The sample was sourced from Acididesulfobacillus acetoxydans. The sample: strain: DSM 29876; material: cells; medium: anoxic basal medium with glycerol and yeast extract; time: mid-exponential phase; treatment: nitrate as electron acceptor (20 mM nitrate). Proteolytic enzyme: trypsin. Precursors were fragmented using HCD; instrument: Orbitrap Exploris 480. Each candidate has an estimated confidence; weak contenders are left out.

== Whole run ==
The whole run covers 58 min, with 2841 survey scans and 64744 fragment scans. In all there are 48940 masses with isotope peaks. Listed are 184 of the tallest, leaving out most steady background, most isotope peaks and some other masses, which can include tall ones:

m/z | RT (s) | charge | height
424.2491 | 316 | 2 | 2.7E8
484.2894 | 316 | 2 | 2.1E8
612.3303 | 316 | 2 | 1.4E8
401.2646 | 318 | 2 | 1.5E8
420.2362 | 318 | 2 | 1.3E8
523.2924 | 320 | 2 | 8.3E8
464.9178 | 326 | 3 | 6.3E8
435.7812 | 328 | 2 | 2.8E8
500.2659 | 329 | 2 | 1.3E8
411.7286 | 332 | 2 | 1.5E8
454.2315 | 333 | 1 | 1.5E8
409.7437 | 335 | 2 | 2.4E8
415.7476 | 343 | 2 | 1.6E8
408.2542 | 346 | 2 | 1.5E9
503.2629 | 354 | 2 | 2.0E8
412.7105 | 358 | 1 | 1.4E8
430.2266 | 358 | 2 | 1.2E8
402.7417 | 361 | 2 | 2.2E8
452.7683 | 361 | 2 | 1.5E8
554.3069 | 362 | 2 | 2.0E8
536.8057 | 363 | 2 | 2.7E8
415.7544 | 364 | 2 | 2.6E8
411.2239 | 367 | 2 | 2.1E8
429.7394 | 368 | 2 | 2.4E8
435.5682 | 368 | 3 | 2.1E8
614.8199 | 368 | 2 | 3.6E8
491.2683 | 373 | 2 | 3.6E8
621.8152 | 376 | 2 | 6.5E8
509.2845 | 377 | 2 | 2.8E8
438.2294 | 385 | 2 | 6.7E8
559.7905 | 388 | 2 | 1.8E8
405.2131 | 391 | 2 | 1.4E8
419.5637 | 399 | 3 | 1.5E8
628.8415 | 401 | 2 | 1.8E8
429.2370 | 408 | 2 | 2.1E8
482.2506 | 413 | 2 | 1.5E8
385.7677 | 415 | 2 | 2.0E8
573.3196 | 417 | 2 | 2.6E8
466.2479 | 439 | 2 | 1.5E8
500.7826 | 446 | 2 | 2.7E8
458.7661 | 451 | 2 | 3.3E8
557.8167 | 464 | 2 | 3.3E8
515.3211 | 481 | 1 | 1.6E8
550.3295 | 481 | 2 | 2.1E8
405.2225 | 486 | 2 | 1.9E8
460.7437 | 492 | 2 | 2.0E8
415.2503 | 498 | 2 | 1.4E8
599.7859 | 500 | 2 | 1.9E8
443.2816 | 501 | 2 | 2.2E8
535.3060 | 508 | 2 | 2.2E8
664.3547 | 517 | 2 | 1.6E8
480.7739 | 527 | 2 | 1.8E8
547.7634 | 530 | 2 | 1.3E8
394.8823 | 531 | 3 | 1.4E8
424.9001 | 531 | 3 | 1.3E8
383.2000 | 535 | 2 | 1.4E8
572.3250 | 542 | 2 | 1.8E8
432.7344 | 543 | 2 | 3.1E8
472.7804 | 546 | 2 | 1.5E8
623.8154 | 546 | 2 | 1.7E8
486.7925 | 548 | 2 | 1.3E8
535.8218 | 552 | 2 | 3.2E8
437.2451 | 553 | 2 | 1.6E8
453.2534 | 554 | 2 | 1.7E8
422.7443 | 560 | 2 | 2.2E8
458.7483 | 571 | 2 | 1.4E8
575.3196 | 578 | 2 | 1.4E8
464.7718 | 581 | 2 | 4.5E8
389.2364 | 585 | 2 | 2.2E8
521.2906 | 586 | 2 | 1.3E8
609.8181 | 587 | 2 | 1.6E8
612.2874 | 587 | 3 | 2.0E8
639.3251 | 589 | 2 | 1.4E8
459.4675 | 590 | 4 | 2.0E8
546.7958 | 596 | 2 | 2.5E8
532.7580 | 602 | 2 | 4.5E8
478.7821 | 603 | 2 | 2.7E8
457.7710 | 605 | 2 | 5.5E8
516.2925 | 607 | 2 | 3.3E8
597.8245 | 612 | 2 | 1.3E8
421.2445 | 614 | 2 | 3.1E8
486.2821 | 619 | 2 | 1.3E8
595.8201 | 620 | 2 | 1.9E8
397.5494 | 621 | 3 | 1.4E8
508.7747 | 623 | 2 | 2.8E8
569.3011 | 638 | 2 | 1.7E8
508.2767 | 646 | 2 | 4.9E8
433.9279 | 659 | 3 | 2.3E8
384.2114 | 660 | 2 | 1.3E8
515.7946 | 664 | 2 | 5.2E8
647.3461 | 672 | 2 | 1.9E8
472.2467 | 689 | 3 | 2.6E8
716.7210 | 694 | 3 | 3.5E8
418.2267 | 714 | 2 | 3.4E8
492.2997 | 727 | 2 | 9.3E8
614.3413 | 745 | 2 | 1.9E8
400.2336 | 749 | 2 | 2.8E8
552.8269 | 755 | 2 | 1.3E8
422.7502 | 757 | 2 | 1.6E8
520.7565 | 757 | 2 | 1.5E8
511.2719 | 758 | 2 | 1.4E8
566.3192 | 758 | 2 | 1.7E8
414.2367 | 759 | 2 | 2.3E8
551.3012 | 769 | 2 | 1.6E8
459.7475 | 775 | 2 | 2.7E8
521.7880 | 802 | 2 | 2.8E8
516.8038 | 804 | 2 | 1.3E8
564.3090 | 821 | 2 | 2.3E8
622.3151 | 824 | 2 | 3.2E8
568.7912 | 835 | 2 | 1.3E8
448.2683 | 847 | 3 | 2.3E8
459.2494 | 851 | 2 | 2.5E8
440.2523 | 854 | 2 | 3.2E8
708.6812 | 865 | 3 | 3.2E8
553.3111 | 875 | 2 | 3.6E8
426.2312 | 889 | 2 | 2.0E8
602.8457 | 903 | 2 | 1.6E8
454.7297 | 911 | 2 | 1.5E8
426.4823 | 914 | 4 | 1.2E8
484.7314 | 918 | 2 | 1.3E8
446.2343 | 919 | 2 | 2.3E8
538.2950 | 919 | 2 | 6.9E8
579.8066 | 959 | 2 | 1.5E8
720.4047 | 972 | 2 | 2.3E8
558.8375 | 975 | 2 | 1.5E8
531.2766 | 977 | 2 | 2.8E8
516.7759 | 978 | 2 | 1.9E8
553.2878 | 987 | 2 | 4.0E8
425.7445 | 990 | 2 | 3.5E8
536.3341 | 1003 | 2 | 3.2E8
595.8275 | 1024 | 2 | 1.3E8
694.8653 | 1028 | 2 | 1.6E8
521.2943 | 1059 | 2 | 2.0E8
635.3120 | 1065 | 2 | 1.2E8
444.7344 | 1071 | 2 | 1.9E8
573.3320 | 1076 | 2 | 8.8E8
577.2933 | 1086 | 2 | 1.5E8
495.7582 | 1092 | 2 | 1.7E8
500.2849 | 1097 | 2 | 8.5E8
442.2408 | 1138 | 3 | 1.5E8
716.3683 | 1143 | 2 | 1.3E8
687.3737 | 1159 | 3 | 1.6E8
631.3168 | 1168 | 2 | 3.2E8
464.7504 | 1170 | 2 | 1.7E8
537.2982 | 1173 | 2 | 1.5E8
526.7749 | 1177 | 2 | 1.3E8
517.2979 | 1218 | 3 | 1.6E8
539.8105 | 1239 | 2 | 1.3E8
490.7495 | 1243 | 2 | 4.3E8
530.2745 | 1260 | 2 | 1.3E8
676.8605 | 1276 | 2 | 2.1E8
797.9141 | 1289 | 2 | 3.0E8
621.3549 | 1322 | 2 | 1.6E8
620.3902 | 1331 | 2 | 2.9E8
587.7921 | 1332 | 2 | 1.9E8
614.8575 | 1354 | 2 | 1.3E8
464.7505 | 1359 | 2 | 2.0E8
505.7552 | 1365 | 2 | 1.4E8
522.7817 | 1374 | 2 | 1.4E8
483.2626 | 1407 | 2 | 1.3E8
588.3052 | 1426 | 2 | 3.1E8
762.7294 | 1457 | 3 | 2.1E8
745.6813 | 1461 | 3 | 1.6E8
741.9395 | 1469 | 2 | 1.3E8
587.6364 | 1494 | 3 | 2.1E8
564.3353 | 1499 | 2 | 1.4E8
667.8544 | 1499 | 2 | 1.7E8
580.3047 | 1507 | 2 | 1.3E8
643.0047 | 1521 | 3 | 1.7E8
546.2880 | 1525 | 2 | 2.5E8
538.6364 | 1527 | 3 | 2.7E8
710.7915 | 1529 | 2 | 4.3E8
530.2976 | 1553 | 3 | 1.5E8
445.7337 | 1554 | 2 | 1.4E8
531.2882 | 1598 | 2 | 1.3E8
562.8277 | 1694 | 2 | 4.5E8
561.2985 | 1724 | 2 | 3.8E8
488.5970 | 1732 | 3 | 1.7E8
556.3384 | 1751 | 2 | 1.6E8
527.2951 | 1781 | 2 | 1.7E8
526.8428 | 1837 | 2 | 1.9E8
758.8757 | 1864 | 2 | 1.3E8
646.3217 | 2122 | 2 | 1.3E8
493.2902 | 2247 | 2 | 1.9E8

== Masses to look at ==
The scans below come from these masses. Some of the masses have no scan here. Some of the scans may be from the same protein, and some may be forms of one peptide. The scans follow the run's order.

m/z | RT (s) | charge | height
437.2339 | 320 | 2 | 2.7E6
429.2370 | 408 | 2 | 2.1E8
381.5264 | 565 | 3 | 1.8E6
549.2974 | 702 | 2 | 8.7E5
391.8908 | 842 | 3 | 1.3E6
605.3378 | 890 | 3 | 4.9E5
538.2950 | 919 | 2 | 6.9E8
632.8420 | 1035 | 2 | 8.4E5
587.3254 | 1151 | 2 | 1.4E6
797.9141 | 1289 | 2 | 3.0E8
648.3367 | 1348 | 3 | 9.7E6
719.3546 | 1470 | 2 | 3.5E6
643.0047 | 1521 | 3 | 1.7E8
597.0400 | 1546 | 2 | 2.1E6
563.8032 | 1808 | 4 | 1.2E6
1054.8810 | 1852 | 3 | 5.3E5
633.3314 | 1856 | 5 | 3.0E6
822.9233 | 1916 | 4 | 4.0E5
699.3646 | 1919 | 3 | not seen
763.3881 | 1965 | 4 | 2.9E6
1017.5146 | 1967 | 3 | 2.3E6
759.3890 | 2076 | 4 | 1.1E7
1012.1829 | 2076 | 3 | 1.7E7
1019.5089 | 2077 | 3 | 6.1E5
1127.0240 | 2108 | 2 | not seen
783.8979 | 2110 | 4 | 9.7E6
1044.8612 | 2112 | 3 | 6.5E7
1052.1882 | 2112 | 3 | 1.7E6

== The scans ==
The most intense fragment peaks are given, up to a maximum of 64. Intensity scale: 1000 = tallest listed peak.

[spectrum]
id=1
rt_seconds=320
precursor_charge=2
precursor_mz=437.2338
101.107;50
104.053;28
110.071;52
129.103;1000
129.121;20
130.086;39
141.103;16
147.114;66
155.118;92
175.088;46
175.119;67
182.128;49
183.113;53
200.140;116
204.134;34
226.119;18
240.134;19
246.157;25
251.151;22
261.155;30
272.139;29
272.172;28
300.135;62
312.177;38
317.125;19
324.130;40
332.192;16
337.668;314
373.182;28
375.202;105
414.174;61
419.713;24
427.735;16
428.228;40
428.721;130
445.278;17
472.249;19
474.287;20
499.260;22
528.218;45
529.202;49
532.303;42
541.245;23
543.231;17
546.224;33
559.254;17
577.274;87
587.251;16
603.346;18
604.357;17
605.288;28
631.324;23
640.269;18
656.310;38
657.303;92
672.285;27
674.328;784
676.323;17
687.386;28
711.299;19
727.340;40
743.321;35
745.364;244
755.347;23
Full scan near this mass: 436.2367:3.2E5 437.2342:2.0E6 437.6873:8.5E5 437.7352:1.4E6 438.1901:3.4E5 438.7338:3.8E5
Annotation: 147.11 (y1 +K), 261.16 (y2 +N), 375.20 (y3 +N), 577.27 (y4 +W[Oxidation]), 674.33 (y5 +P), 337.67 (y5^2), 745.36 (y6 +A), 373.18 (y6^2), 200.14 (b2 +KA), 499.26 (b4 +PW[Oxidation]), 727.34 (b6 +NN), 129.10 (y1-H2O), 130.09 (y1-NH3), 657.30 (y5-NH3), 182.13 (b2-H2O), 183.11 (b2-NH3), 101.11 (a1), 428.23 (parent-H2O^2), 428.72 (parent-NH3^2), 272.14 (int(PW[Oxidation]-CO)), 300.14 (int(PW[Oxidation])), 317.13 (int(W[Oxidation]N)), 528.22 (int(PW[Oxidation]NN))
Top hit: KAPW[Oxidation]NNK
Posterior probability: 75%
Next best: none found
From: Heme-binding protein A (DEACI_2838, A0A8S0Y3K4), if the peptide is right

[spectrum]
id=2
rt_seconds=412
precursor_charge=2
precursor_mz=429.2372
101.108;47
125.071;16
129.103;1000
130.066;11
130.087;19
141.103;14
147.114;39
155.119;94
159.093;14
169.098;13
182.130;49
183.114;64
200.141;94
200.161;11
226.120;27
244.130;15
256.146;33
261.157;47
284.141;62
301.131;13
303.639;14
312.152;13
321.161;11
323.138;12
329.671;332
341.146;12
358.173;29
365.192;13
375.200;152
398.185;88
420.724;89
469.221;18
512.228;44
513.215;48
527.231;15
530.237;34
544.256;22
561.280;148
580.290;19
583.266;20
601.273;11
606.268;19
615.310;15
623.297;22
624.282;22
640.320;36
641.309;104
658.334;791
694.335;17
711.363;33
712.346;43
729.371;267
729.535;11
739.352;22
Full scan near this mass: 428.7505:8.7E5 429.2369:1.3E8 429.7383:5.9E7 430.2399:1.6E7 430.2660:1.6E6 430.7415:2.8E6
Annotation: 147.11 (y1 +K), 261.16 (y2 +N), 375.20 (y3 +N), 561.28 (y4 +W), 658.33 (y5 +P), 329.67 (y5^2), 729.37 (y6 +A), 365.19 (y6^2), 200.14 (b2 +KA), 711.36 (b6), 129.10 (y1-H2O), 130.09 (y1-NH3), 244.13 (y2-NH3), 358.17 (y3-NH3), 544.26 (y4-NH3), 641.31 (y5-NH3), 321.16 (y5-NH3^2), 712.35 (y6-NH3), 182.13 (b2-H2O), 183.11 (b2-NH3), 580.29 (b5-NH3), 694.34 (b6-NH3), 101.11 (a1), 420.72 (parent-NH3^2), 141.10 (int(AP-CO)), 169.10 (int(AP)), 256.15 (int(PW-CO)), 284.14 (int(PW)), 301.13 (int(WN)), 398.19 (int(PWN)), 469.22 (int(APWN)), 512.23 (int(PWNN)), 159.09 (imm W)
Top hit: KAPWNNK
Posterior probability: 99%
Next best: none found
From: Heme-binding protein A (DEACI_2838, A0A8S0Y3K4)

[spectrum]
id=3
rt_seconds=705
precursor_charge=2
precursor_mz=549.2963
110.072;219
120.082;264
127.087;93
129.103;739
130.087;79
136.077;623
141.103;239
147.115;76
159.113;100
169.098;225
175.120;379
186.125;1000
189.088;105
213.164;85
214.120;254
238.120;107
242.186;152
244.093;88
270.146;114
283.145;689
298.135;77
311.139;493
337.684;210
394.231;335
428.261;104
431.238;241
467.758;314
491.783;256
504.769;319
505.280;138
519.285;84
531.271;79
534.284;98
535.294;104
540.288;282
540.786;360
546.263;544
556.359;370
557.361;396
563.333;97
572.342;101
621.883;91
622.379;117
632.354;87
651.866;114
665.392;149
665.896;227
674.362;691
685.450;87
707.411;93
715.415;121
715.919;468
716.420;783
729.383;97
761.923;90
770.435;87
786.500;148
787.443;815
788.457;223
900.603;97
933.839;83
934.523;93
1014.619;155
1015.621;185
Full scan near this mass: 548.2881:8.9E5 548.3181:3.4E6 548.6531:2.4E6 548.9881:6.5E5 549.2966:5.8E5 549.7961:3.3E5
Annotation: 175.12 (y1 +R), 431.24 (y4 +AQG), 546.26 (y5 +D), 674.36 (y6 +K), 337.68 (y6^2), 787.44 (y7 +L), 394.23 (y7^2), 934.52 (y8 +F), 467.76 (y8^2), 311.14 (b2 +YF), 535.29 (b4-NH3), 283.15 (a2), 540.29 (parent-H2O^2), 540.79 (parent-NH3^2), 242.19 (int(LK)), 120.08 (imm F), 136.08 (imm Y)
Top hit: YFLKDAQGR
Posterior probability: 99%
Next best: none found
From: Heme-binding protein A (DEACI_2838, A0A8S0Y3K4)

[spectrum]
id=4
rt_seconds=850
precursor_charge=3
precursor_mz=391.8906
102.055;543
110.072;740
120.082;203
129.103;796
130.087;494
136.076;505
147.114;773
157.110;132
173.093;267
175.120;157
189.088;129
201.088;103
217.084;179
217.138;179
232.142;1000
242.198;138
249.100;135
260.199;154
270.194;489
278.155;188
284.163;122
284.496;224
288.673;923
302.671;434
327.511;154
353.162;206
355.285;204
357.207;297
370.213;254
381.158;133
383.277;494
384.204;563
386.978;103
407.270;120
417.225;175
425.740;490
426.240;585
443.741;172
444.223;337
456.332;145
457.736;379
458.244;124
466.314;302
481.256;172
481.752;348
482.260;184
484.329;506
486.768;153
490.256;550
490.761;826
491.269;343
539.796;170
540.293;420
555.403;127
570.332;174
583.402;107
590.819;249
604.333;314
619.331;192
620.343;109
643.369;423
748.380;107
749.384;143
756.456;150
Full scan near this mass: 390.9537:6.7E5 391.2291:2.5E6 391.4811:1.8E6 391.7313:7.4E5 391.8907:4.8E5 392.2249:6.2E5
Annotation: 147.11 (y1 +K), 260.20 (y2 +L), 407.27 (y3 +F), 570.33 (y4 +Y), 604.33 (b5), 302.67 (b5^2), 384.20 (b6^2 +Y), 457.74 (b7^2 +F), 129.10 (y1-H2O), 130.09 (y1-NH3), 749.38 (b6-H2O), 110.07 (imm H), 120.08 (imm F), 136.08 (imm Y)
Top hit: VRNPHYFLK
Posterior probability: 99%
Next best: none found
From: Heme-binding protein A (DEACI_2838, A0A8S0Y3K4)

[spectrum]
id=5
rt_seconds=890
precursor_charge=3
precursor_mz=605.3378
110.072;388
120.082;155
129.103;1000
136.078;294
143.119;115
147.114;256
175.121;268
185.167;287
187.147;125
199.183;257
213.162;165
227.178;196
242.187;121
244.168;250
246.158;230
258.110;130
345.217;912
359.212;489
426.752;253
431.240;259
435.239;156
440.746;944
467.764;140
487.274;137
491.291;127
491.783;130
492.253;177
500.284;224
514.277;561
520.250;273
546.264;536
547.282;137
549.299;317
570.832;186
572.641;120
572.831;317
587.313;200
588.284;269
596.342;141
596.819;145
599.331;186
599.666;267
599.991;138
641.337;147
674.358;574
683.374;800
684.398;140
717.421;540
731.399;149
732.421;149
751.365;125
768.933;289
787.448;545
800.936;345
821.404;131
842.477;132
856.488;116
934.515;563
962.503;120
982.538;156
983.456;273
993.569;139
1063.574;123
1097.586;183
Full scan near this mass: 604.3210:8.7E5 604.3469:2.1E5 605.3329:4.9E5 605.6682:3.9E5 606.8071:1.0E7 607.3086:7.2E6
Compared with scan 3, the neutral mass is about 716.41 Da heavier. The peaks in common include that scan's y1, y4, y5, y6, y7, y8 and y8^2.
Annotation: 175.12 (y1 +R), 431.24 (y4 +AQG), 546.26 (y5 +D), 674.36 (y6 +K), 787.45 (y7 +L), 934.52 (y8 +F), 467.76 (y8^2), 1097.59 (y9 +Y), 549.30 (y9^2), 213.16 (b2 +LV), 717.42 (b6), 359.21 (b6^2), 440.75 (b7^2 +Y), 514.28 (b8^2 +F), 570.83 (b9^2 +L), 683.37 (b11-H2O^2), 185.17 (a2), 599.33 (parent-H2O^3), 599.67 (parent-NH3^3), 242.19 (int(LK)), 110.07 (imm H), 120.08 (imm F), 136.08 (imm Y)
Top hit: LVRNPHYFLKDAQGR
Posterior probability: 99%
Next best: none found
From: Heme-binding protein A (DEACI_2838, A0A8S0Y3K4)

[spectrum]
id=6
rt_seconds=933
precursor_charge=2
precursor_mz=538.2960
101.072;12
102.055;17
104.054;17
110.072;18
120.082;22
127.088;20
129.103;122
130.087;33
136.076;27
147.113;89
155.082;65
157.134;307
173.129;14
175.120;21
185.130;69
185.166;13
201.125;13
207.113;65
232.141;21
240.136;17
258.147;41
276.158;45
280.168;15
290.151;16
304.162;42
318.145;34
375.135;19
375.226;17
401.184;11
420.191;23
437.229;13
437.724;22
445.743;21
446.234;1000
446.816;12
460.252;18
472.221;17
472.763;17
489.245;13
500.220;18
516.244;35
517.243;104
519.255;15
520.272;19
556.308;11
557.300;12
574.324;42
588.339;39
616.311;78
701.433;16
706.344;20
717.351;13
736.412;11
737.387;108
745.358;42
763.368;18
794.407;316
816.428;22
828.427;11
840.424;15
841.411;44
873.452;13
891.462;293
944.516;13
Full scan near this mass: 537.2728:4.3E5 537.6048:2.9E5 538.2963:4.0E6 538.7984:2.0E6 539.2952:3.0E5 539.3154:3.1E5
Annotation: 147.11 (y1 +K), 276.16 (y2 +E), 375.23 (y3 +V), 574.32 (y5 +QA), 737.39 (y6 +Y), 794.41 (y7 +G), 891.46 (y8 +P), 446.23 (y8^2), 185.13 (b2 +AI), 129.10 (y1-H2O), 130.09 (y1-NH3), 258.15 (y2-H2O), 556.31 (y5-H2O), 557.30 (y5-NH3), 873.45 (y8-H2O), 437.23 (y8-H2O^2), 437.72 (y8-NH3^2), 157.13 (a2), 127.09 (int(PG-CO)), 155.08 (int(PG)), 318.15 (int(PGY)), 420.19 (int(GYQA)), 517.24 (int(PGYQA)), 616.31 (int(PGYQAV)), 101.07 (imm Q), 102.06 (imm E), 136.08 (imm Y)
Top hit: AIPGYQAVEK
Posterior probability: 99%
Next best: none found
From: Heme-binding protein A (DEACI_2838, A0A8S0Y3K4)

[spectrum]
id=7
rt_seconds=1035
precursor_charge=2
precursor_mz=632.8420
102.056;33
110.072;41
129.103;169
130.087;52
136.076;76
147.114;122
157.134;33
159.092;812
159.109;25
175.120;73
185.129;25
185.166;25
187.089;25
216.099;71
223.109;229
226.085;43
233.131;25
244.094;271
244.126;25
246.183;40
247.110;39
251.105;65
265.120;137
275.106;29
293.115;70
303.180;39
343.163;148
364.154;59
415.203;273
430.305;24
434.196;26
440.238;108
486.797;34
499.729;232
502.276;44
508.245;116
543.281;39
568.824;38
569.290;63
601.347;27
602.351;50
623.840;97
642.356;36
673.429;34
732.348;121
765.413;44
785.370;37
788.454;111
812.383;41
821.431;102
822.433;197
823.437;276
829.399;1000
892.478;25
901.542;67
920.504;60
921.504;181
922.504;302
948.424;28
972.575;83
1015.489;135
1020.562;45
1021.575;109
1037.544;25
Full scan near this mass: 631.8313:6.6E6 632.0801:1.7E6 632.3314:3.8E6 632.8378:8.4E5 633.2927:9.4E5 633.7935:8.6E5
Annotation: 147.11 (y1 +K), 246.18 (y2 +V), 430.31 (y4 +AL), 673.43 (y6 +KD), 788.45 (y7 +D), 901.54 (y8 +I), 972.58 (y9 +A), 486.80 (y9^2), 293.12 (b2 +EY), 364.15 (b3 +A), 129.10 (y1-H2O), 130.09 (y1-NH3), 275.11 (b2-H2O), 102.06 (a1), 265.12 (a2), 623.84 (parent-H2O^2), 136.08 (imm Y)
Top hit: EYAIDKDALVK
Posterior probability: 90%
Next best: none found
From: Heme-binding protein A (DEACI_2838, A0A8S0Y3K4)

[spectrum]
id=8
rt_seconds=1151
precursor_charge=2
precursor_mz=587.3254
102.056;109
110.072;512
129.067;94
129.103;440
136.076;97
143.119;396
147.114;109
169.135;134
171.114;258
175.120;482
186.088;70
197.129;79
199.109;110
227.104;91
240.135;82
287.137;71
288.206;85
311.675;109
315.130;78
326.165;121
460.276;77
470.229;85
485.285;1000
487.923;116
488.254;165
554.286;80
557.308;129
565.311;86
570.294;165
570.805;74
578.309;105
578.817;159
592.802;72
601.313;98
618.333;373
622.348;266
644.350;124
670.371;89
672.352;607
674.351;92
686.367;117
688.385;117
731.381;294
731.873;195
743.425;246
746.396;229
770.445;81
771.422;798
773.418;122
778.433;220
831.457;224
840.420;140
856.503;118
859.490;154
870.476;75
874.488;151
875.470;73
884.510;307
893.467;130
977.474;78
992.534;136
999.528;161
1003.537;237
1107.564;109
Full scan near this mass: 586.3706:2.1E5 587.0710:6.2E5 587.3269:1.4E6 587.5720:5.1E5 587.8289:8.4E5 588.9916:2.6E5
Annotation: 147.11 (y1 +K), 460.28 (y4 +DVV), 688.39 (y6 +EV), 874.49 (y8 +SV), 1003.54 (y9 +E), 171.11 (b2 +AV), 129.10 (y1-H2O), 670.37 (y6-H2O), 143.12 (a2), 578.31 (parent-H2O^2), 578.82 (parent-NH3^2), 102.06 (imm E)
Top hit: AVESVEVDVVK
Posterior probability: 85%
Next best: none found
From: MazG-like family (DEACI_0415, A0A8S0XUV9)
Probably mixed in: ERIMAAVLPEKDVDGVHPVNR (4+, m/z 587.07): 175.12 (y1), 485.29 (y4), 601.31 (b5), 622.35 (y5), 672.35 (b6), 771.42 (b7), 778.43 (y7), 884.51 (b8), 893.47 (y8), 992.53 (y9), 1107.56 (y10)

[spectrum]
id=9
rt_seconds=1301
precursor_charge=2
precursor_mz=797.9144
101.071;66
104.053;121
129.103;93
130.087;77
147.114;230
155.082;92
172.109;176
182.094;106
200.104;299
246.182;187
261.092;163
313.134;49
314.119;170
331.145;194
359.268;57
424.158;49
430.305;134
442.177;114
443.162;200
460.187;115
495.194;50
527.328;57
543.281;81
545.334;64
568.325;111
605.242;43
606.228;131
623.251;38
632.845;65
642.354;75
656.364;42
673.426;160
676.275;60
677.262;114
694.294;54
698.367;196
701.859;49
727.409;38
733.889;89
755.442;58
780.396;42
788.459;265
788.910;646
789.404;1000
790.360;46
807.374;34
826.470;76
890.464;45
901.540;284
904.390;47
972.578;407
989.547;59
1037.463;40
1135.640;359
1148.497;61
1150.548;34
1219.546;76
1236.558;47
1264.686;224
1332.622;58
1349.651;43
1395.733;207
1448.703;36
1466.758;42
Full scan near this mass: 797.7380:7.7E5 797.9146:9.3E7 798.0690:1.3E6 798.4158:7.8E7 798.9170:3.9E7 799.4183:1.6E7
Against scan 7, this peptide measures about 330.14 Da heavier. The peaks in common include scan 7's y1, y2, y4, y6, y7, y8 and y9. Moved by the same mass: scan 7's b2 to 623.25 (b5 here), b3 to 694.29 (b6 here).
Annotation: 147.11 (y1 +K), 246.18 (y2 +V), 359.27 (y3 +L), 430.31 (y4 +A), 545.33 (y5 +D), 673.43 (y6 +K), 788.46 (y7 +D), 901.54 (y8 +I), 972.58 (y9 +A), 1135.64 (y10 +Y), 568.33 (y10^2), 1264.69 (y11 +E), 632.85 (y11^2), 1395.73 (y12 +M), 698.37 (y12^2), 1466.76 (y13 +A), 733.89 (y13^2), 200.10 (b2 +QA), 331.15 (b3 +M), 460.19 (b4 +E), 623.25 (b5 +Y), 694.29 (b6 +A), 807.37 (b7 +I), 1236.56 (b11), 1349.65 (b12 +L), 1448.70 (b13 +V), 129.10 (y1-H2O), 130.09 (y1-NH3), 182.09 (b2-H2O), 313.13 (b3-H2O), 314.12 (b3-NH3), 442.18 (b4-H2O), 443.16 (b4-NH3), 605.24 (b5-H2O), 606.23 (b5-NH3), 676.28 (b6-H2O), 677.26 (b6-NH3), 904.39 (b8-H2O), 1148.50 (b10-NH3), 1219.55 (b11-NH3), 1332.62 (b12-NH3), 101.07 (a1), 172.11 (a2), 788.91 (parent-H2O^2), 789.40 (parent-NH3^2), 261.09 (int(ME)), 424.16 (int(MEY)), 495.19 (int(AMEY)), 104.05 (imm M)
Top hit: QAMEYAIDKDALVK
Posterior probability: 99%
Next best: none found
From: Heme-binding protein A (DEACI_2838, A0A8S0Y3K4)

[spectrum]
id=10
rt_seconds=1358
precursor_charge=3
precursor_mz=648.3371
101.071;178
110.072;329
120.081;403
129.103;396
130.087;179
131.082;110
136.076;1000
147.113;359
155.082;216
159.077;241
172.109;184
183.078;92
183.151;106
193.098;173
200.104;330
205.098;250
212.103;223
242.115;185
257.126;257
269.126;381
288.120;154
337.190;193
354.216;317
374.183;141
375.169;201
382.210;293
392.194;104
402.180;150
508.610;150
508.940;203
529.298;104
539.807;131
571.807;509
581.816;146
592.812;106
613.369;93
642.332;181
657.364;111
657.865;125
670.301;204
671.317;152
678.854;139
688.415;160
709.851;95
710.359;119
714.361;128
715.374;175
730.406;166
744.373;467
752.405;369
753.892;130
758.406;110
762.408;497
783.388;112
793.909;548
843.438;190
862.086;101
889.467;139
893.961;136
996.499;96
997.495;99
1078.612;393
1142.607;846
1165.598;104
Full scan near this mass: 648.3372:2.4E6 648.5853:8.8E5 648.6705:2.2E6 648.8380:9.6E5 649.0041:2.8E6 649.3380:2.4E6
Annotation: 147.11 (y1 +K), 752.41 (y6), 889.47 (y7 +H), 1142.61 (y10 +PGV), 571.81 (y10^2), 762.41 (y14^2), 200.10 (b2 +QA), 257.13 (b3 +G), 129.10 (y1-H2O), 130.09 (y1-NH3), 1078.61 (y10-CH4SO), 539.81 (y10-CH4SO^2), 730.41 (y14-CH4SO^2), 753.89 (y14-NH3^2), 183.08 (b2-NH3), 402.18 (b4-H2O), 670.30 (b7-H2O), 783.39 (b8-H2O), 101.07 (a1), 172.11 (a2), 642.33 (parent-H2O^3), 155.08 (int(PG)), 212.10 (int(PN)), 269.13 (int(PNG)), 375.17 (int(YPN)), 382.21 (int(PNGL)), 110.07 (imm H), 136.08 (imm Y)
Top hit: QAGYPNGLPGVHPM[Oxidation]VYVK
Posterior probability: 90%
Next best: none found
From: Heme-binding protein A (DEACI_2838, A0A8S0Y3K4)

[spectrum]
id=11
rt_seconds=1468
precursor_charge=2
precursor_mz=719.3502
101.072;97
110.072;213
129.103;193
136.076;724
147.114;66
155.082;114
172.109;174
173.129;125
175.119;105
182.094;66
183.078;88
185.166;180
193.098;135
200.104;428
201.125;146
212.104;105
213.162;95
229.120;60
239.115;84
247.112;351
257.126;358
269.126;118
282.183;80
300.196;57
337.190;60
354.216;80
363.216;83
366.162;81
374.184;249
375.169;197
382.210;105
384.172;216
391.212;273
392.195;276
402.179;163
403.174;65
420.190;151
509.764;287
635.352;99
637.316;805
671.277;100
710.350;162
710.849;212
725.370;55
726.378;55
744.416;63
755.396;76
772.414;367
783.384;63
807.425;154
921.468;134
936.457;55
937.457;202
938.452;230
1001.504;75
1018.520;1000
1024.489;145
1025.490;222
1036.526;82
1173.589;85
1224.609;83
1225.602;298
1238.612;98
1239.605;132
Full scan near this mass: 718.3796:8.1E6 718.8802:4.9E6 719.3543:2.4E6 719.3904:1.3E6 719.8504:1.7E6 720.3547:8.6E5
Against scan 10, the neutral mass is about 505.30 Da lighter. Recurring here: scan 10's b2 and b3. Moved by the same mass, divided by the ion's charge: scan 10's y7 to 384.17 (y3 here), y10 to 637.32 (y6 here), y14^2 to 509.76 (y10^2 here).
Annotation: 247.11 (y2 +PM), 384.17 (y3 +H), 637.32 (y6 +PGV), 807.43 (y8 +GL), 921.47 (y9 +N), 1018.52 (y10 +P), 509.76 (y10^2), 1238.61 (y12 +GY), 200.10 (b2 +QA), 257.13 (b3 +G), 420.19 (b4 +Y), 366.16 (y3-H2O), 182.09 (b2-H2O), 183.08 (b2-NH3), 239.12 (b3-H2O), 402.18 (b4-H2O), 671.28 (b7-NH3), 783.38 (b8-H2O), 937.46 (b10-H2O), 1036.53 (b11-H2O), 1173.59 (b12-H2O), 101.07 (a1), 172.11 (a2), 392.20 (a4), 710.35 (parent-H2O^2), 155.08 (int(PG)), 212.10 (int(PN)), 269.13 (int(PNG)), 375.17 (int(YPN)), 382.21 (int(PNGL)), 391.21 (int(PGVH)), 110.07 (imm H), 136.08 (imm Y), 710.85 (parent-H2O^2+i), 1239.61 (y12+i)
Top hit: QAGYPNGLPGVHPM
Posterior probability: 99%
Next best: none found
From: Heme-binding protein A (DEACI_2838, A0A8S0Y3K4)

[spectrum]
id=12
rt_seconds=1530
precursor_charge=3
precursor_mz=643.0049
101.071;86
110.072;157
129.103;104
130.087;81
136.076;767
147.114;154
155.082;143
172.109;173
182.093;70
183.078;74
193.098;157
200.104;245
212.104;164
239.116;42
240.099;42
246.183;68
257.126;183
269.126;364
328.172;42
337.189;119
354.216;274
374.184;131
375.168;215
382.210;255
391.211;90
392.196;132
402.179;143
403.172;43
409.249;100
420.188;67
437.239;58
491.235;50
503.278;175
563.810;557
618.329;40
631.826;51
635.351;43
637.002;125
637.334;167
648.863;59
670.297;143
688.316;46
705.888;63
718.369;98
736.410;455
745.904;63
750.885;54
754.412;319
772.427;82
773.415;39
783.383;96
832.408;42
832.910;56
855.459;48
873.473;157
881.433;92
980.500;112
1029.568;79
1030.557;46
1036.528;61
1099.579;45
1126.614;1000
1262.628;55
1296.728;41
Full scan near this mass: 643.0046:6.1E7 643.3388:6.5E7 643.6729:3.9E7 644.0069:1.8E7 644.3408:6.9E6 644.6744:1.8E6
Compared with scan 10, the neutral mass is about 16.00 Da lighter. The peaks in common include scan 10's b2, b3 and y1. Moved by the same mass, divided by the ion's charge: scan 10's y6 to 736.41, y7 to 873.47, y10 to 1126.61, y10^2 to 563.81, y14^2 to 754.41.
Annotation: 147.11 (y1 +K), 246.18 (y2 +V), 409.25 (y3 +Y), 736.41 (y6 +PMV), 873.47 (y7 +H), 437.24 (y7^2), 1029.57 (y9 +GV), 1126.61 (y10 +P), 563.81 (y10^2), 1296.73 (y12 +GL), 648.86 (y12^2), 705.89 (y13^2 +N), 754.41 (y14^2 +P), 200.10 (b2 +QA), 257.13 (b3 +G), 420.19 (b4 +Y), 688.32 (b7 +PNG), 129.10 (y1-H2O), 130.09 (y1-NH3), 745.90 (y14-NH3^2), 182.09 (b2-H2O), 183.08 (b2-NH3), 239.12 (b3-H2O), 240.10 (b3-NH3), 402.18 (b4-H2O), 670.30 (b7-H2O), 783.38 (b8-H2O), 1036.53 (b11-H2O), 750.89 (b15-H2O^2), 832.41 (b16-H2O^2), 832.91 (b16-NH3^2), 101.07 (a1), 172.11 (a2), 392.20 (a4), 637.00 (parent-H2O^3), 637.33 (parent-NH3^3), 155.08 (int(PG)), 212.10 (int(PN)), 269.13 (int(PNG)), 328.17 (int(PMV)), 375.17 (int(YPN)), 382.21 (int(PNGL)), 391.21 (int(PGVH)), 491.24 (int(PMVY)), 110.07 (imm H), 136.08 (imm Y)
Top hit: QAGYPNGLPGVHPMVYVK
Posterior probability: 99%
Next best: none found
From: Heme-binding protein A (DEACI_2838, A0A8S0Y3K4)

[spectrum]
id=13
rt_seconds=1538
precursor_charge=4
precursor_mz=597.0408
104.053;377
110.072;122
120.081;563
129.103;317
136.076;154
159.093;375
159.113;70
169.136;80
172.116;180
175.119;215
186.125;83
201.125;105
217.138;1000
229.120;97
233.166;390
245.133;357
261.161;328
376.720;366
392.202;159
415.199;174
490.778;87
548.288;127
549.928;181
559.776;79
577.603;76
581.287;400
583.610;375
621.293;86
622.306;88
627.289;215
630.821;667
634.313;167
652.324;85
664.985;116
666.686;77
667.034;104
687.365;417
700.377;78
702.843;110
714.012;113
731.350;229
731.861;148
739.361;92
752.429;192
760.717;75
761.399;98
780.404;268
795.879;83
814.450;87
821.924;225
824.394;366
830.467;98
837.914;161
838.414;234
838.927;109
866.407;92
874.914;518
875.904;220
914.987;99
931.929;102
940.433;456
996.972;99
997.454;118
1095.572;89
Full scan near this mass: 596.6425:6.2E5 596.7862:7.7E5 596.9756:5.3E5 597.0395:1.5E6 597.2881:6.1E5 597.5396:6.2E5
Annotation: none
Top hit: unknown

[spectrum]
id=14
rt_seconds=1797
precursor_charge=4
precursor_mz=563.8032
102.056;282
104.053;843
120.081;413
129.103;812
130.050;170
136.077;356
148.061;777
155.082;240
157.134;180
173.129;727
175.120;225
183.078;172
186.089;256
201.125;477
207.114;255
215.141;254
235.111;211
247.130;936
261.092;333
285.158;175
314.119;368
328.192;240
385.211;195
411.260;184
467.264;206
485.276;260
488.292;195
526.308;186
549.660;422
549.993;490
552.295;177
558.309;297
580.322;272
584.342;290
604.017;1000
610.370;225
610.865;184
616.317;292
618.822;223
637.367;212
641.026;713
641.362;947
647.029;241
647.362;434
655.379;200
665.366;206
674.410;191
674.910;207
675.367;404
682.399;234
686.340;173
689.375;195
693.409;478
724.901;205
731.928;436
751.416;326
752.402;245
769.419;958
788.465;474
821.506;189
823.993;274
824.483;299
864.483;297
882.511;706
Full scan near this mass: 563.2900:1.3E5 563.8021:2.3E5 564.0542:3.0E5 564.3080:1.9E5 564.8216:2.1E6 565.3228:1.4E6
Annotation: 175.12 (y1 +R), 580.32 (y4 +YNK), 693.41 (y5 +L), 821.51 (y6 +K), 411.26 (y6^2), 610.37 (y10^2), 674.41 (y11^2 +K), 731.93 (y12^2 +D), 488.29 (y12^3), 788.47 (y13^2 +I), 823.99 (y14^2 +A), 549.66 (y14^3), 604.02 (y15^3 +Y), 647.03 (y16^3 +E), 183.08 (b2 +[Gln->pyro-Glu]-QA), 314.12 (b3 +M), 155.08 (a2), 102.06 (imm E), 104.05 (imm M), 136.08 (imm Y), 549.99 (y14^3+i), 647.36 (y16^3+i), 674.91 (y11^2+i)
Top hit: [Gln->pyro-Glu]-QAMEYAIDKDALVKLYNKR
Posterior probability: 99%
Next best: none found
From: Heme-binding protein A (DEACI_2838, A0A8S0Y3K4)

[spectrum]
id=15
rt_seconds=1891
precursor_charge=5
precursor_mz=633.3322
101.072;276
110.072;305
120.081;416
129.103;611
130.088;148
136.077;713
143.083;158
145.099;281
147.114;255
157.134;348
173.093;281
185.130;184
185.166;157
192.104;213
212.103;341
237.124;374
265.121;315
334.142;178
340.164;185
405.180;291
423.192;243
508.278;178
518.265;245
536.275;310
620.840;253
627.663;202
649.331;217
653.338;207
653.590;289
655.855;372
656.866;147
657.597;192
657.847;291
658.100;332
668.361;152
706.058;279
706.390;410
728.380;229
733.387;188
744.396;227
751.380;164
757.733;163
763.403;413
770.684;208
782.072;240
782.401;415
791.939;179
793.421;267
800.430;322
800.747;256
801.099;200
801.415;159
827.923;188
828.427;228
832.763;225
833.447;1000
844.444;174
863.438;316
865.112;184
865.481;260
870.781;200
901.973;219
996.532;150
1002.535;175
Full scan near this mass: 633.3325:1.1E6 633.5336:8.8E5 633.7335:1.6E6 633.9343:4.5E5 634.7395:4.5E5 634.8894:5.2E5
Annotation: 147.11 (y1 +K), 865.48 (y6), 996.53 (y7 +M), 620.84 (y9^2 +PF), 728.38 (y12^2 +GTG), 833.45 (y14^2 +PI), 901.97 (y15^2 +H), 668.36 (y17^3 +SL), 706.06 (y18^3 +L), 744.40 (y19^3 +D), 763.40 (y20^3 +G), 265.12 (b2 +YT), 423.19 (b4 +SA), 536.28 (b5 +L), 129.10 (y1-H2O), 130.09 (y1-NH3), 334.14 (b3-H2O), 405.18 (b4-H2O), 518.27 (b5-H2O), 237.12 (a2), 508.28 (a5), 157.13 (int(AL-CO)), 185.13 (int(AL)), 212.10 (int(PN)), 340.16 (int(PNQ)), 101.07 (imm Q), 110.07 (imm H), 120.08 (imm F), 136.08 (imm Y), 706.39 (y18^3+i)
Top hit: YTSALPNQGDLSLHPIGTGPFMFKEWKK
Posterior probability: 99%
Next best: none found
From: Heme-binding protein A (DEACI_2838, A0A8S0Y3K4)

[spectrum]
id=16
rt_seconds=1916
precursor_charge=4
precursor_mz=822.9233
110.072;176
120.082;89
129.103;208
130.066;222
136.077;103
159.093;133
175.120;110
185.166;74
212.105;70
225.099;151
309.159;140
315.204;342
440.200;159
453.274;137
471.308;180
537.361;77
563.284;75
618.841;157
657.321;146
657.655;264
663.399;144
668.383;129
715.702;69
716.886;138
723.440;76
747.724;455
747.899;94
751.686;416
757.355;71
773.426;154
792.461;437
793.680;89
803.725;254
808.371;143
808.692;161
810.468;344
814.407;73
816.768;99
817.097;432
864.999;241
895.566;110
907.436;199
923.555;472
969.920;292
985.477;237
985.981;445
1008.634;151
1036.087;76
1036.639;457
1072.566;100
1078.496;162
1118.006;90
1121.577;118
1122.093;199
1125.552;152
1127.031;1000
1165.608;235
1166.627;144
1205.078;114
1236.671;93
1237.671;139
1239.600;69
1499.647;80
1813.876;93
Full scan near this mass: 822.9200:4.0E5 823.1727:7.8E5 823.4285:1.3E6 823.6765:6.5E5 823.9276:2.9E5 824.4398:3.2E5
Annotation: 315.20 (y3 +PAK), 1125.55 (y10), 563.28 (y10^2), 1239.60 (y11 +N), 1813.88 (y16), 907.44 (y16^2), 1078.50 (y19^2 +PNM), 1127.03 (y20^2 +P), 751.69 (y20^3), 537.36 (b5), 723.44 (b6 +W), 810.47 (b7 +S), 923.56 (b8 +I), 1036.64 (b9 +L), 129.10 (y1-H2O), 1118.01 (y20-H2O^2), 792.46 (b7-H2O), 453.27 (b8-H2O^2), 1122.09 (b20-H2O^2), 1165.61 (b21-H2O^2), 212.11 (int(PN)), 309.16 (int(PPN)), 440.20 (int(PPNM)), 668.38 (int(PAWSIL)), 136.08 (imm Y), 159.09 (imm W)
Top hit: RIVPAWSILPPNMPGYQENPSGYKYDPAK
Posterior probability: 90%
Next best: none found
From: Heme-binding protein A (DEACI_2838, A0A8S0Y3K4)

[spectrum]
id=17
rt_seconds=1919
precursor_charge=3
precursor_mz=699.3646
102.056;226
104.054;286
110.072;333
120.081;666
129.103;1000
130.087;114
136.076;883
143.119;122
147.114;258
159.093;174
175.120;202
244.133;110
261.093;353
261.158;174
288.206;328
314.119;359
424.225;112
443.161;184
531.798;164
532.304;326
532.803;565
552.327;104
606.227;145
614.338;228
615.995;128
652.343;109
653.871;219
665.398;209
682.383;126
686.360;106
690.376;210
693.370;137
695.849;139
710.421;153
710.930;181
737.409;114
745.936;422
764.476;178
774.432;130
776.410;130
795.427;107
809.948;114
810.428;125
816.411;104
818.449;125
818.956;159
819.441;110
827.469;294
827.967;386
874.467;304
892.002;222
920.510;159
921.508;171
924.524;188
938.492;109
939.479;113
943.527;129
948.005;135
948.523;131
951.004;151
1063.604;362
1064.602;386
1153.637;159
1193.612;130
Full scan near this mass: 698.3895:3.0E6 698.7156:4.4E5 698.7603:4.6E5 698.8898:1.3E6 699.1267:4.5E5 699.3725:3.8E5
Compared with scan 14, the neutral mass is about 156.11 Da lighter. The peaks in common include that scan's b3. Moved by the same mass, divided by the ion's charge: that scan's y6 to 665.40 (y5 here), y10^2 to 532.30 (y9^2 here), y12^2 to 653.87 (y11^2 here), y13^2 to 710.42 (y12^2 here), y14^2 to 745.94 (y13^2 here).
Annotation: 147.11 (y1 +K), 261.16 (y2 +N), 424.23 (y3 +Y), 665.40 (y5 +KL), 764.48 (y6 +V), 1063.60 (y9 +DAL), 532.30 (y9^2), 653.87 (y11^2 +DK), 710.42 (y12^2 +I), 745.94 (y13^2 +A), 827.47 (y14^2 +Y), 892.00 (y15^2 +E), 314.12 (b3 +[Gln->pyro-Glu]-QAM), 443.16 (b4 +E), 606.23 (b5 +Y), 129.10 (y1-H2O), 130.09 (y1-NH3), 244.13 (y2-NH3), 737.41 (y13-NH3^2), 818.45 (y14-H2O^2), 818.96 (y14-NH3^2), 948.52 (y16-H2O^2), 693.37 (parent-H2O^3), 102.06 (imm E), 104.05 (imm M), 136.08 (imm Y), 827.97 (y14^2+i), 1064.60 (y9+i)
Top hit: [Gln->pyro-Glu]-QAMEYAIDKDALVKLYNK
Posterior probability: 99%
Next best: none found
From: Heme-binding protein A (DEACI_2838, A0A8S0Y3K4)

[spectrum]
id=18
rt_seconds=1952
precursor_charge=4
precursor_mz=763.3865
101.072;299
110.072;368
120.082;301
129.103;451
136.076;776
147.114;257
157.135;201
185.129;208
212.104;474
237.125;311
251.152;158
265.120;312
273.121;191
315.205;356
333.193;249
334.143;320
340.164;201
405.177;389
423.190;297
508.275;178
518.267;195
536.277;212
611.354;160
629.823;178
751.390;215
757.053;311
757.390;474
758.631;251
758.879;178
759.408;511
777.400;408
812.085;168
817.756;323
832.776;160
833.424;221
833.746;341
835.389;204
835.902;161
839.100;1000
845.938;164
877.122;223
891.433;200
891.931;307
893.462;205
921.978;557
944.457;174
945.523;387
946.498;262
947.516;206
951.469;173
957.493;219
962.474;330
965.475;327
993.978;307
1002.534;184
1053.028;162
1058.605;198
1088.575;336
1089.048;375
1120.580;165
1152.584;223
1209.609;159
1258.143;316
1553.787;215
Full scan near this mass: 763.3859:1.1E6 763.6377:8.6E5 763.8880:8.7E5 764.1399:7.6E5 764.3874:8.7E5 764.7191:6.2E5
Relative to scan 15, this peptide measures about 112.11 Da lighter. The peaks in common include scan 15's b2, b4, b5 and y1. Shifted by that mass, divided by the ion's charge: that scan's y14^2 to 777.40 (y13^2 here), y15^2 to 845.94 (y14^2 here).
Annotation: 147.11 (y1 +K), 333.19 (y2 +W), 1553.79 (y13), 777.40 (y13^2), 845.94 (y14^2 +H), 1002.53 (y17^2 +LSL), 1088.58 (y19^2 +GD), 1152.58 (y20^2 +Q), 1209.61 (y21^2 +N), 1258.14 (y22^2 +P), 839.10 (y22^3), 265.12 (b2 +YT), 423.19 (b4 +SA), 536.28 (b5 +L), 129.10 (y1-H2O), 893.46 (y15-H2O^2), 1120.58 (y20-CH4SO^2), 334.14 (b3-H2O), 405.18 (b4-H2O), 518.27 (b5-H2O), 237.13 (a2), 758.88 (parent-H2O^4), 340.16 (int(PNQ)), 101.07 (imm Q), 110.07 (imm H), 120.08 (imm F), 136.08 (imm Y)
Top hit: YTSALPNQGDLSLHPIGTGPFM[Oxidation]FKEWK
Posterior probability: 90%
Next best: none found
From: Heme-binding protein A (DEACI_2838, A0A8S0Y3K4)

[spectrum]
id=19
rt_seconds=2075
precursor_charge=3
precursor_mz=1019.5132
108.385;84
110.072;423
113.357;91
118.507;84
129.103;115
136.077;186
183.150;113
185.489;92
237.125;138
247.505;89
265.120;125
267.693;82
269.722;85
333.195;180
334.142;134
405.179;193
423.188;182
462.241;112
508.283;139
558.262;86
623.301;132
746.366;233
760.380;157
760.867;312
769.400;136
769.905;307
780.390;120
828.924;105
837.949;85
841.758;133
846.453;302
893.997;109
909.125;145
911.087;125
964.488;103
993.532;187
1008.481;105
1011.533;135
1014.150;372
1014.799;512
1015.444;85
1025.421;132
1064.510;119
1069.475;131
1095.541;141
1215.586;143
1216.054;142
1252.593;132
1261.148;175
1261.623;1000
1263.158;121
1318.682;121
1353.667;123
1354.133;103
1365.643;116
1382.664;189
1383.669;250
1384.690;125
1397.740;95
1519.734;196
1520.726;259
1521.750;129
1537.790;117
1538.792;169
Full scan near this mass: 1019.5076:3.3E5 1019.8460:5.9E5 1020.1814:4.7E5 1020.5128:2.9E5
Annotation: 333.20 (y2 +WK), 462.24 (y3 +E), 1537.79 (y13), 769.40 (y13^2), 1261.15 (y22^2), 265.12 (b2 +YT), 423.19 (b4 +SA), 1069.48 (b10), 1382.66 (b13 +LSL), 1519.73 (b14 +H), 129.10 (y1-H2O), 1095.54 (y8-NH3), 760.38 (y13-H2O^2), 828.92 (y14-H2O^2), 1252.59 (y22-NH3^2), 334.14 (b3-H2O), 405.18 (b4-H2O), 1365.64 (b13-NH3), 1353.67 (b25-H2O^2), 1354.13 (b25-NH3^2), 237.13 (a2), 110.07 (imm H), 136.08 (imm Y), 1383.67 (b13+i), 1520.73 (b14+i), 1538.79 (y13+i)
Top hit: YTSALPNQGDLSLHPIGTGPFMFKEWK with a sodium ion in place of a proton (+21.982 Da) (unlocalised)
Posterior probability: 40%
Next best: none found
From: Heme-binding protein A (DEACI_2838, A0A8S0Y3K4), if the peptide is right

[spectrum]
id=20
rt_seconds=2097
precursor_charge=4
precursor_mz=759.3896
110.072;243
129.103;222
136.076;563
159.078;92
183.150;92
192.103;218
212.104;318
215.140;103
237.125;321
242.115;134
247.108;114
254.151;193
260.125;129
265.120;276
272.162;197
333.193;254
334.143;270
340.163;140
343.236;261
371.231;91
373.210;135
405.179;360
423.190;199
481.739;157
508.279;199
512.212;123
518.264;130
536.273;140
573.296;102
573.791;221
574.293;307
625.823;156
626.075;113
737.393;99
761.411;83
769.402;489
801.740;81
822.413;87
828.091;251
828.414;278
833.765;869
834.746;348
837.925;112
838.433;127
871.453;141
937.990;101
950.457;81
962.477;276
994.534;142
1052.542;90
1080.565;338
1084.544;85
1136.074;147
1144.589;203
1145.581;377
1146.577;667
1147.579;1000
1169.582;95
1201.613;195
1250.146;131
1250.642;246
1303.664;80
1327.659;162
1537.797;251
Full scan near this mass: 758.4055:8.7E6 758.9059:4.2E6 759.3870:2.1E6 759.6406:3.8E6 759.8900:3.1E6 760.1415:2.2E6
Compared with scan 18, this peptide measures about 15.99 Da lighter. The peaks in common include scan 18's b2, b4, b5 and y2. Moved by the same mass, divided by the ion's charge: scan 18's y13 to 1537.80, y13^2 to 769.40, y14^2 to 837.93, y17^2 to 994.53, y19^2 to 1080.57.
Annotation: 333.19 (y2 +WK), 737.39 (y5 +FKE), 1169.58 (y9), 1327.66 (y11 +GT), 1537.80 (y13 +PI), 769.40 (y13^2), 837.93 (y14^2 +H), 937.99 (y16^2 +SL), 994.53 (y17^2 +L), 1080.57 (y19^2 +GD), 1144.59 (y20^2 +Q), 1201.61 (y21^2 +N), 1250.15 (y22^2 +P), 833.77 (y22^3), 871.45 (y23^3 +L), 265.12 (b2 +YT), 423.19 (b4 +SA), 536.27 (b5 +L), 129.10 (y1-H2O), 1136.07 (y20-NH3^2), 247.11 (b2-H2O), 334.14 (b3-H2O), 405.18 (b4-H2O), 518.26 (b5-H2O), 237.13 (a2), 508.28 (a5), 159.08 (int(SA)), 212.10 (int(PN)), 242.12 (int(TSA-H2O)), 254.15 (int(SAL-H2O)), 260.13 (int(TSA)), 272.16 (int(SAL)), 340.16 (int(PNQ)), 373.21 (int(TSAL)), 512.21 (int(PNQGD)), 110.07 (imm H), 136.08 (imm Y), 838.43 (y14^2+i), 1250.64 (y22^2+i)
Top hit: YTSALPNQGDLSLHPIGTGPFMFKEWK
Posterior probability: 99%
Next best: none found
From: Heme-binding protein A (DEACI_2838, A0A8S0Y3K4)

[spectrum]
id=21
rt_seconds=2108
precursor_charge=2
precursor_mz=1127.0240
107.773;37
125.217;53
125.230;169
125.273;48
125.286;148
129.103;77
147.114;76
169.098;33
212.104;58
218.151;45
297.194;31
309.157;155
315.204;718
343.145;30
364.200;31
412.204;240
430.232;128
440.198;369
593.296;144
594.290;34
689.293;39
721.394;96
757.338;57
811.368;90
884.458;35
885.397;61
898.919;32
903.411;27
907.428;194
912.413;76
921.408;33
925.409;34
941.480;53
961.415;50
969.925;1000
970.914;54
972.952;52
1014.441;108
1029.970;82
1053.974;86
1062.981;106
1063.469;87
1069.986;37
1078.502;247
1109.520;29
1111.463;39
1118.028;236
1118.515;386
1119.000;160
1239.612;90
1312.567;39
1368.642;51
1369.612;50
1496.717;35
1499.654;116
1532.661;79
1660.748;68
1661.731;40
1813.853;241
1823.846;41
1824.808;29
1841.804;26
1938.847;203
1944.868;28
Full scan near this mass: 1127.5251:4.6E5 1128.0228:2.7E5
Against scan 16, the neutral mass is about 1035.63 Da lighter. Shared peaks include scan 16's y3, y11, y16, y16^2 and y19^2.
Annotation: 147.11 (y1 +K), 218.15 (y2 +A), 315.20 (y3 +P), 430.23 (y4 +D), 593.30 (y5 +Y), 721.39 (y6 +K), 884.46 (y7 +Y), 941.48 (y8 +G), 1239.61 (y11 +NPS), 1368.64 (y12 +E), 1496.72 (y13 +Q), 1813.85 (y16 +PGY), 907.43 (y16^2), 1944.87 (y17 +M), 972.95 (y17^2), 1029.97 (y18^2 +N), 1078.50 (y19^2 +P), 309.16 (b3 +PPN), 440.20 (b4 +M), 757.34 (b7 +PGY), 885.40 (b8 +Q), 1014.44 (b9 +E), 1312.57 (b12 +NPS), 1532.66 (b14 +GY), 1660.75 (b15 +K), 912.41 (b16^2 +Y), 1938.85 (b17 +D), 969.93 (b17^2), 1053.97 (b19^2 +PA), 129.10 (y1-H2O), 297.19 (y3-H2O), 898.92 (y16-NH3^2), 1069.99 (y19-NH3^2), 1111.46 (b10-NH3), 903.41 (b16-H2O^2), 961.42 (b17-NH3^2), 412.20 (a4), 1118.03 (parent-H2O^2), 1118.52 (parent-NH3^2), 169.10 (int(PA)), 212.10 (int(PN)), 343.15 (int(PNM)), 689.29 (int(PGYQEN))
Top hit: PPNMPGYQENPSGYKYDPAK
Posterior probability: 99%
Next best: none found
From: Heme-binding protein A (DEACI_2838, A0A8S0Y3K4)

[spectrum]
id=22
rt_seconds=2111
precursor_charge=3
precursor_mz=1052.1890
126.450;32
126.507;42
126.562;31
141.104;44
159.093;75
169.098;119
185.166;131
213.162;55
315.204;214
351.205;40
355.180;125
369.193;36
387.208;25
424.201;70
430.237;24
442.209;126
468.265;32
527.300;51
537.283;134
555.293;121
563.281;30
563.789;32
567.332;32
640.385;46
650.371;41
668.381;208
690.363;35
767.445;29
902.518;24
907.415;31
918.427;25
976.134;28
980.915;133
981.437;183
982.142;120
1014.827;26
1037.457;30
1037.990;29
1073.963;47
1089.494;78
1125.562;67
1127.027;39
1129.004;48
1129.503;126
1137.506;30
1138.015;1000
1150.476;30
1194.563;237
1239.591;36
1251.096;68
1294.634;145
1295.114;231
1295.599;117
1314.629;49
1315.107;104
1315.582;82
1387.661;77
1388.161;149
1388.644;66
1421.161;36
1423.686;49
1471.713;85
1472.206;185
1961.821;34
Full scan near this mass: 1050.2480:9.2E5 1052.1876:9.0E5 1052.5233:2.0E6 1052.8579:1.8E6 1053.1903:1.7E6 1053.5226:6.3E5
Annotation: 315.20 (y3 +PAK), 430.24 (y4 +D), 1125.56 (y10), 563.28 (y10^2), 1239.59 (y11 +N), 918.43 (y16^2), 1089.49 (y19^2 +PNM), 1138.02 (y20^2 +P), 1194.56 (y21^2 +L), 1251.10 (y22^2 +I), 1294.63 (y23^2 +S), 1387.66 (y24^2 +W), 1471.71 (y26^2 +PA), 213.16 (b2 +IV), 567.33 (b5 +PAW), 767.45 (b7 +SI), 1129.00 (y20-H2O^2), 1129.50 (y20-NH3^2), 185.17 (a2), 141.10 (int(PA-CO)), 169.10 (int(PA)), 355.18 (int(PAW)), 369.19 (int(WSI-H2O)), 387.21 (int(WSI)), 442.21 (int(PAWS)), 555.29 (int(PAWSI)), 668.38 (int(PAWSIL)), 159.09 (imm W), 1388.16 (y24^2+i), 1472.21 (y26^2+i)
Top hit: IVPAWSILPPNMPGYQENPSGYKYDPAK with a sodium ion in place of a proton (+21.982 Da); the site is not settled
Posterior probability: 40%
Next best: none found
From: Heme-binding protein A (DEACI_2838, A0A8S0Y3K4), if the peptide is right

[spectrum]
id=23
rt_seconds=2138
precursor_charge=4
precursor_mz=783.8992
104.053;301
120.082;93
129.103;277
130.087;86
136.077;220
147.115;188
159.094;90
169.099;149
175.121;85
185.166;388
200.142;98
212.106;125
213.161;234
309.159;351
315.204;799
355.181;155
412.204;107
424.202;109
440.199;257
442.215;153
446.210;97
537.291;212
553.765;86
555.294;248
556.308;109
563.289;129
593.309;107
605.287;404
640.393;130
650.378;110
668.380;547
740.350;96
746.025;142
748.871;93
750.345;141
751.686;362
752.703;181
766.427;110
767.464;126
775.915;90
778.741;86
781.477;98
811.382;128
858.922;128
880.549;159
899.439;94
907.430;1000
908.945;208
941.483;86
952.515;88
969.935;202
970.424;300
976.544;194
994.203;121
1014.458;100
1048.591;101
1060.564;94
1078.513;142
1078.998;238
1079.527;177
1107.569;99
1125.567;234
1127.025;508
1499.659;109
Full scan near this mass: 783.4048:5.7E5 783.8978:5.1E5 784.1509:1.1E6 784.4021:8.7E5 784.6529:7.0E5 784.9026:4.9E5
Relative to scan 16, this peptide measures about 156.10 Da lighter. The peaks in common include scan 16's y3, y10, y10^2, y16^2, y19^2, y20^2 and y20^3. Shifted by that mass: scan 16's b8 to 767.46 (b7 here), b9 to 880.55 (b8 here).
Annotation: 147.12 (y1 +K), 315.20 (y3 +PA), 593.31 (y5 +YD), 941.48 (y8 +GYK), 1125.57 (y10 +PS), 563.29 (y10^2), 748.87 (y13^2 +QEN), 907.43 (y16^2 +PGY), 605.29 (y16^3), 1078.51 (y19^2 +PNM), 1127.03 (y20^2 +P), 751.69 (y20^3), 213.16 (b2 +IV), 767.46 (b7), 880.55 (b8 +L), 129.10 (y1-H2O), 130.09 (y1-NH3), 200.14 (y2-H2O), 1107.57 (y10-H2O), 740.35 (y13-NH3^2), 185.17 (a2), 169.10 (int(PA)), 212.11 (int(PN)), 309.16 (int(PPN)), 355.18 (int(PAW)), 440.20 (int(PPNM)), 442.22 (int(PAWS)), 446.21 (int(PGYQ)), 555.29 (int(PAWSI)), 668.38 (int(PAWSIL)), 104.05 (imm M), 136.08 (imm Y), 159.09 (imm W)
Top hit: IVPAWSILPPNMPGYQENPSGYKYDPAK
Posterior probability: 90%
Next best: none found
From: Heme-binding protein A (DEACI_2838, A0A8S0Y3K4)

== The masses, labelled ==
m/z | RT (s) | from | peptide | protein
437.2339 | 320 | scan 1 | KAPW[Oxidation]NNK (uncertain) | Heme-binding protein A (A0A8S0Y3K4), if the peptide is right
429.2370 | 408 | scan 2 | KAPWNNK | Heme-binding protein A (A0A8S0Y3K4)
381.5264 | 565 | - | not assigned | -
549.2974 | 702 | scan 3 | YFLKDAQGR | Heme-binding protein A (A0A8S0Y3K4)
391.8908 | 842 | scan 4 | VRNPHYFLK | Heme-binding protein A (A0A8S0Y3K4)
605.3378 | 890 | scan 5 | LVRNPHYFLKDAQGR | Heme-binding protein A (A0A8S0Y3K4)
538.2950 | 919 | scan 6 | AIPGYQAVEK | Heme-binding protein A (A0A8S0Y3K4)
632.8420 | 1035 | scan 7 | EYAIDKDALVK | Heme-binding protein A (A0A8S0Y3K4)
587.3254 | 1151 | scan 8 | AVESVEVDVVK | MazG-like family (A0A8S0XUV9)
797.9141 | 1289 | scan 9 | QAMEYAIDKDALVK | Heme-binding protein A (A0A8S0Y3K4)
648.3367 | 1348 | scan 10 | QAGYPNGLPGVHPM[Oxidation]VYVK | Heme-binding protein A (A0A8S0Y3K4)
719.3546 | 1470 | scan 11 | QAGYPNGLPGVHPM | Heme-binding protein A (A0A8S0Y3K4)
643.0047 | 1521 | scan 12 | QAGYPNGLPGVHPMVYVK | Heme-binding protein A (A0A8S0Y3K4)
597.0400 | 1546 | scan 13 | not assigned | -
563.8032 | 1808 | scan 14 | [Gln->pyro-Glu]-QAMEYAIDKDALVKLYNKR | Heme-binding protein A (A0A8S0Y3K4)
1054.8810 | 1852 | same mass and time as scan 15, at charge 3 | YTSALPNQGDLSLHPIGTGPFMFKEWKK | Heme-binding protein A (A0A8S0Y3K4)
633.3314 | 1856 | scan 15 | YTSALPNQGDLSLHPIGTGPFMFKEWKK | Heme-binding protein A (A0A8S0Y3K4)
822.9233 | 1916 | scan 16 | RIVPAWSILPPNMPGYQENPSGYKYDPAK | Heme-binding protein A (A0A8S0Y3K4)
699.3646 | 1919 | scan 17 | [Gln->pyro-Glu]-QAMEYAIDKDALVKLYNK | Heme-binding protein A (A0A8S0Y3K4)
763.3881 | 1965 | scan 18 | YTSALPNQGDLSLHPIGTGPFM[Oxidation]FKEWK | Heme-binding protein A (A0A8S0Y3K4)
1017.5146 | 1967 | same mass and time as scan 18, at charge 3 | YTSALPNQGDLSLHPIGTGPFM[Oxidation]FKEWK | Heme-binding protein A (A0A8S0Y3K4)
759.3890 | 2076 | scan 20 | YTSALPNQGDLSLHPIGTGPFMFKEWK | Heme-binding protein A (A0A8S0Y3K4)
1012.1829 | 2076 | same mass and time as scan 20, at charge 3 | YTSALPNQGDLSLHPIGTGPFMFKEWK | Heme-binding protein A (A0A8S0Y3K4)
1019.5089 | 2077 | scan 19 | YTSALPNQGDLSLHPIGTGPFMFKEWK with a sodium ion in place of a proton (+21.982 Da) (unlocalised) (only a guess) | Heme-binding protein A (A0A8S0Y3K4), if the peptide is right
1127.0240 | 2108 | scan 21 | PPNMPGYQENPSGYKYDPAK | Heme-binding protein A (A0A8S0Y3K4)
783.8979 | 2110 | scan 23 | IVPAWSILPPNMPGYQENPSGYKYDPAK | Heme-binding protein A (A0A8S0Y3K4)
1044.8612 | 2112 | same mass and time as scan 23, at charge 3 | IVPAWSILPPNMPGYQENPSGYKYDPAK | Heme-binding protein A (A0A8S0Y3K4)
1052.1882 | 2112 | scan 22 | IVPAWSILPPNMPGYQENPSGYKYDPAK with a sodium ion in place of a proton (+21.982 Da); the site is not settled (only a guess) | Heme-binding protein A (A0A8S0Y3K4), if the peptide is right

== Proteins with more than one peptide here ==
- Scans 2, 3, 4, 5, 6, 7, 9, 10, 11, 12, 14, 15, 16, 17, 18, 20, 21 and 23: 16 peptides of Heme-binding protein A (DEACI_2838, A0A8S0Y3K4). These scans cover residues 209-236, 242-256, 324-330, 334-380, 387-404 and 501-510 of its 564 residues. Scans 1, 19 and 22 may belong here too.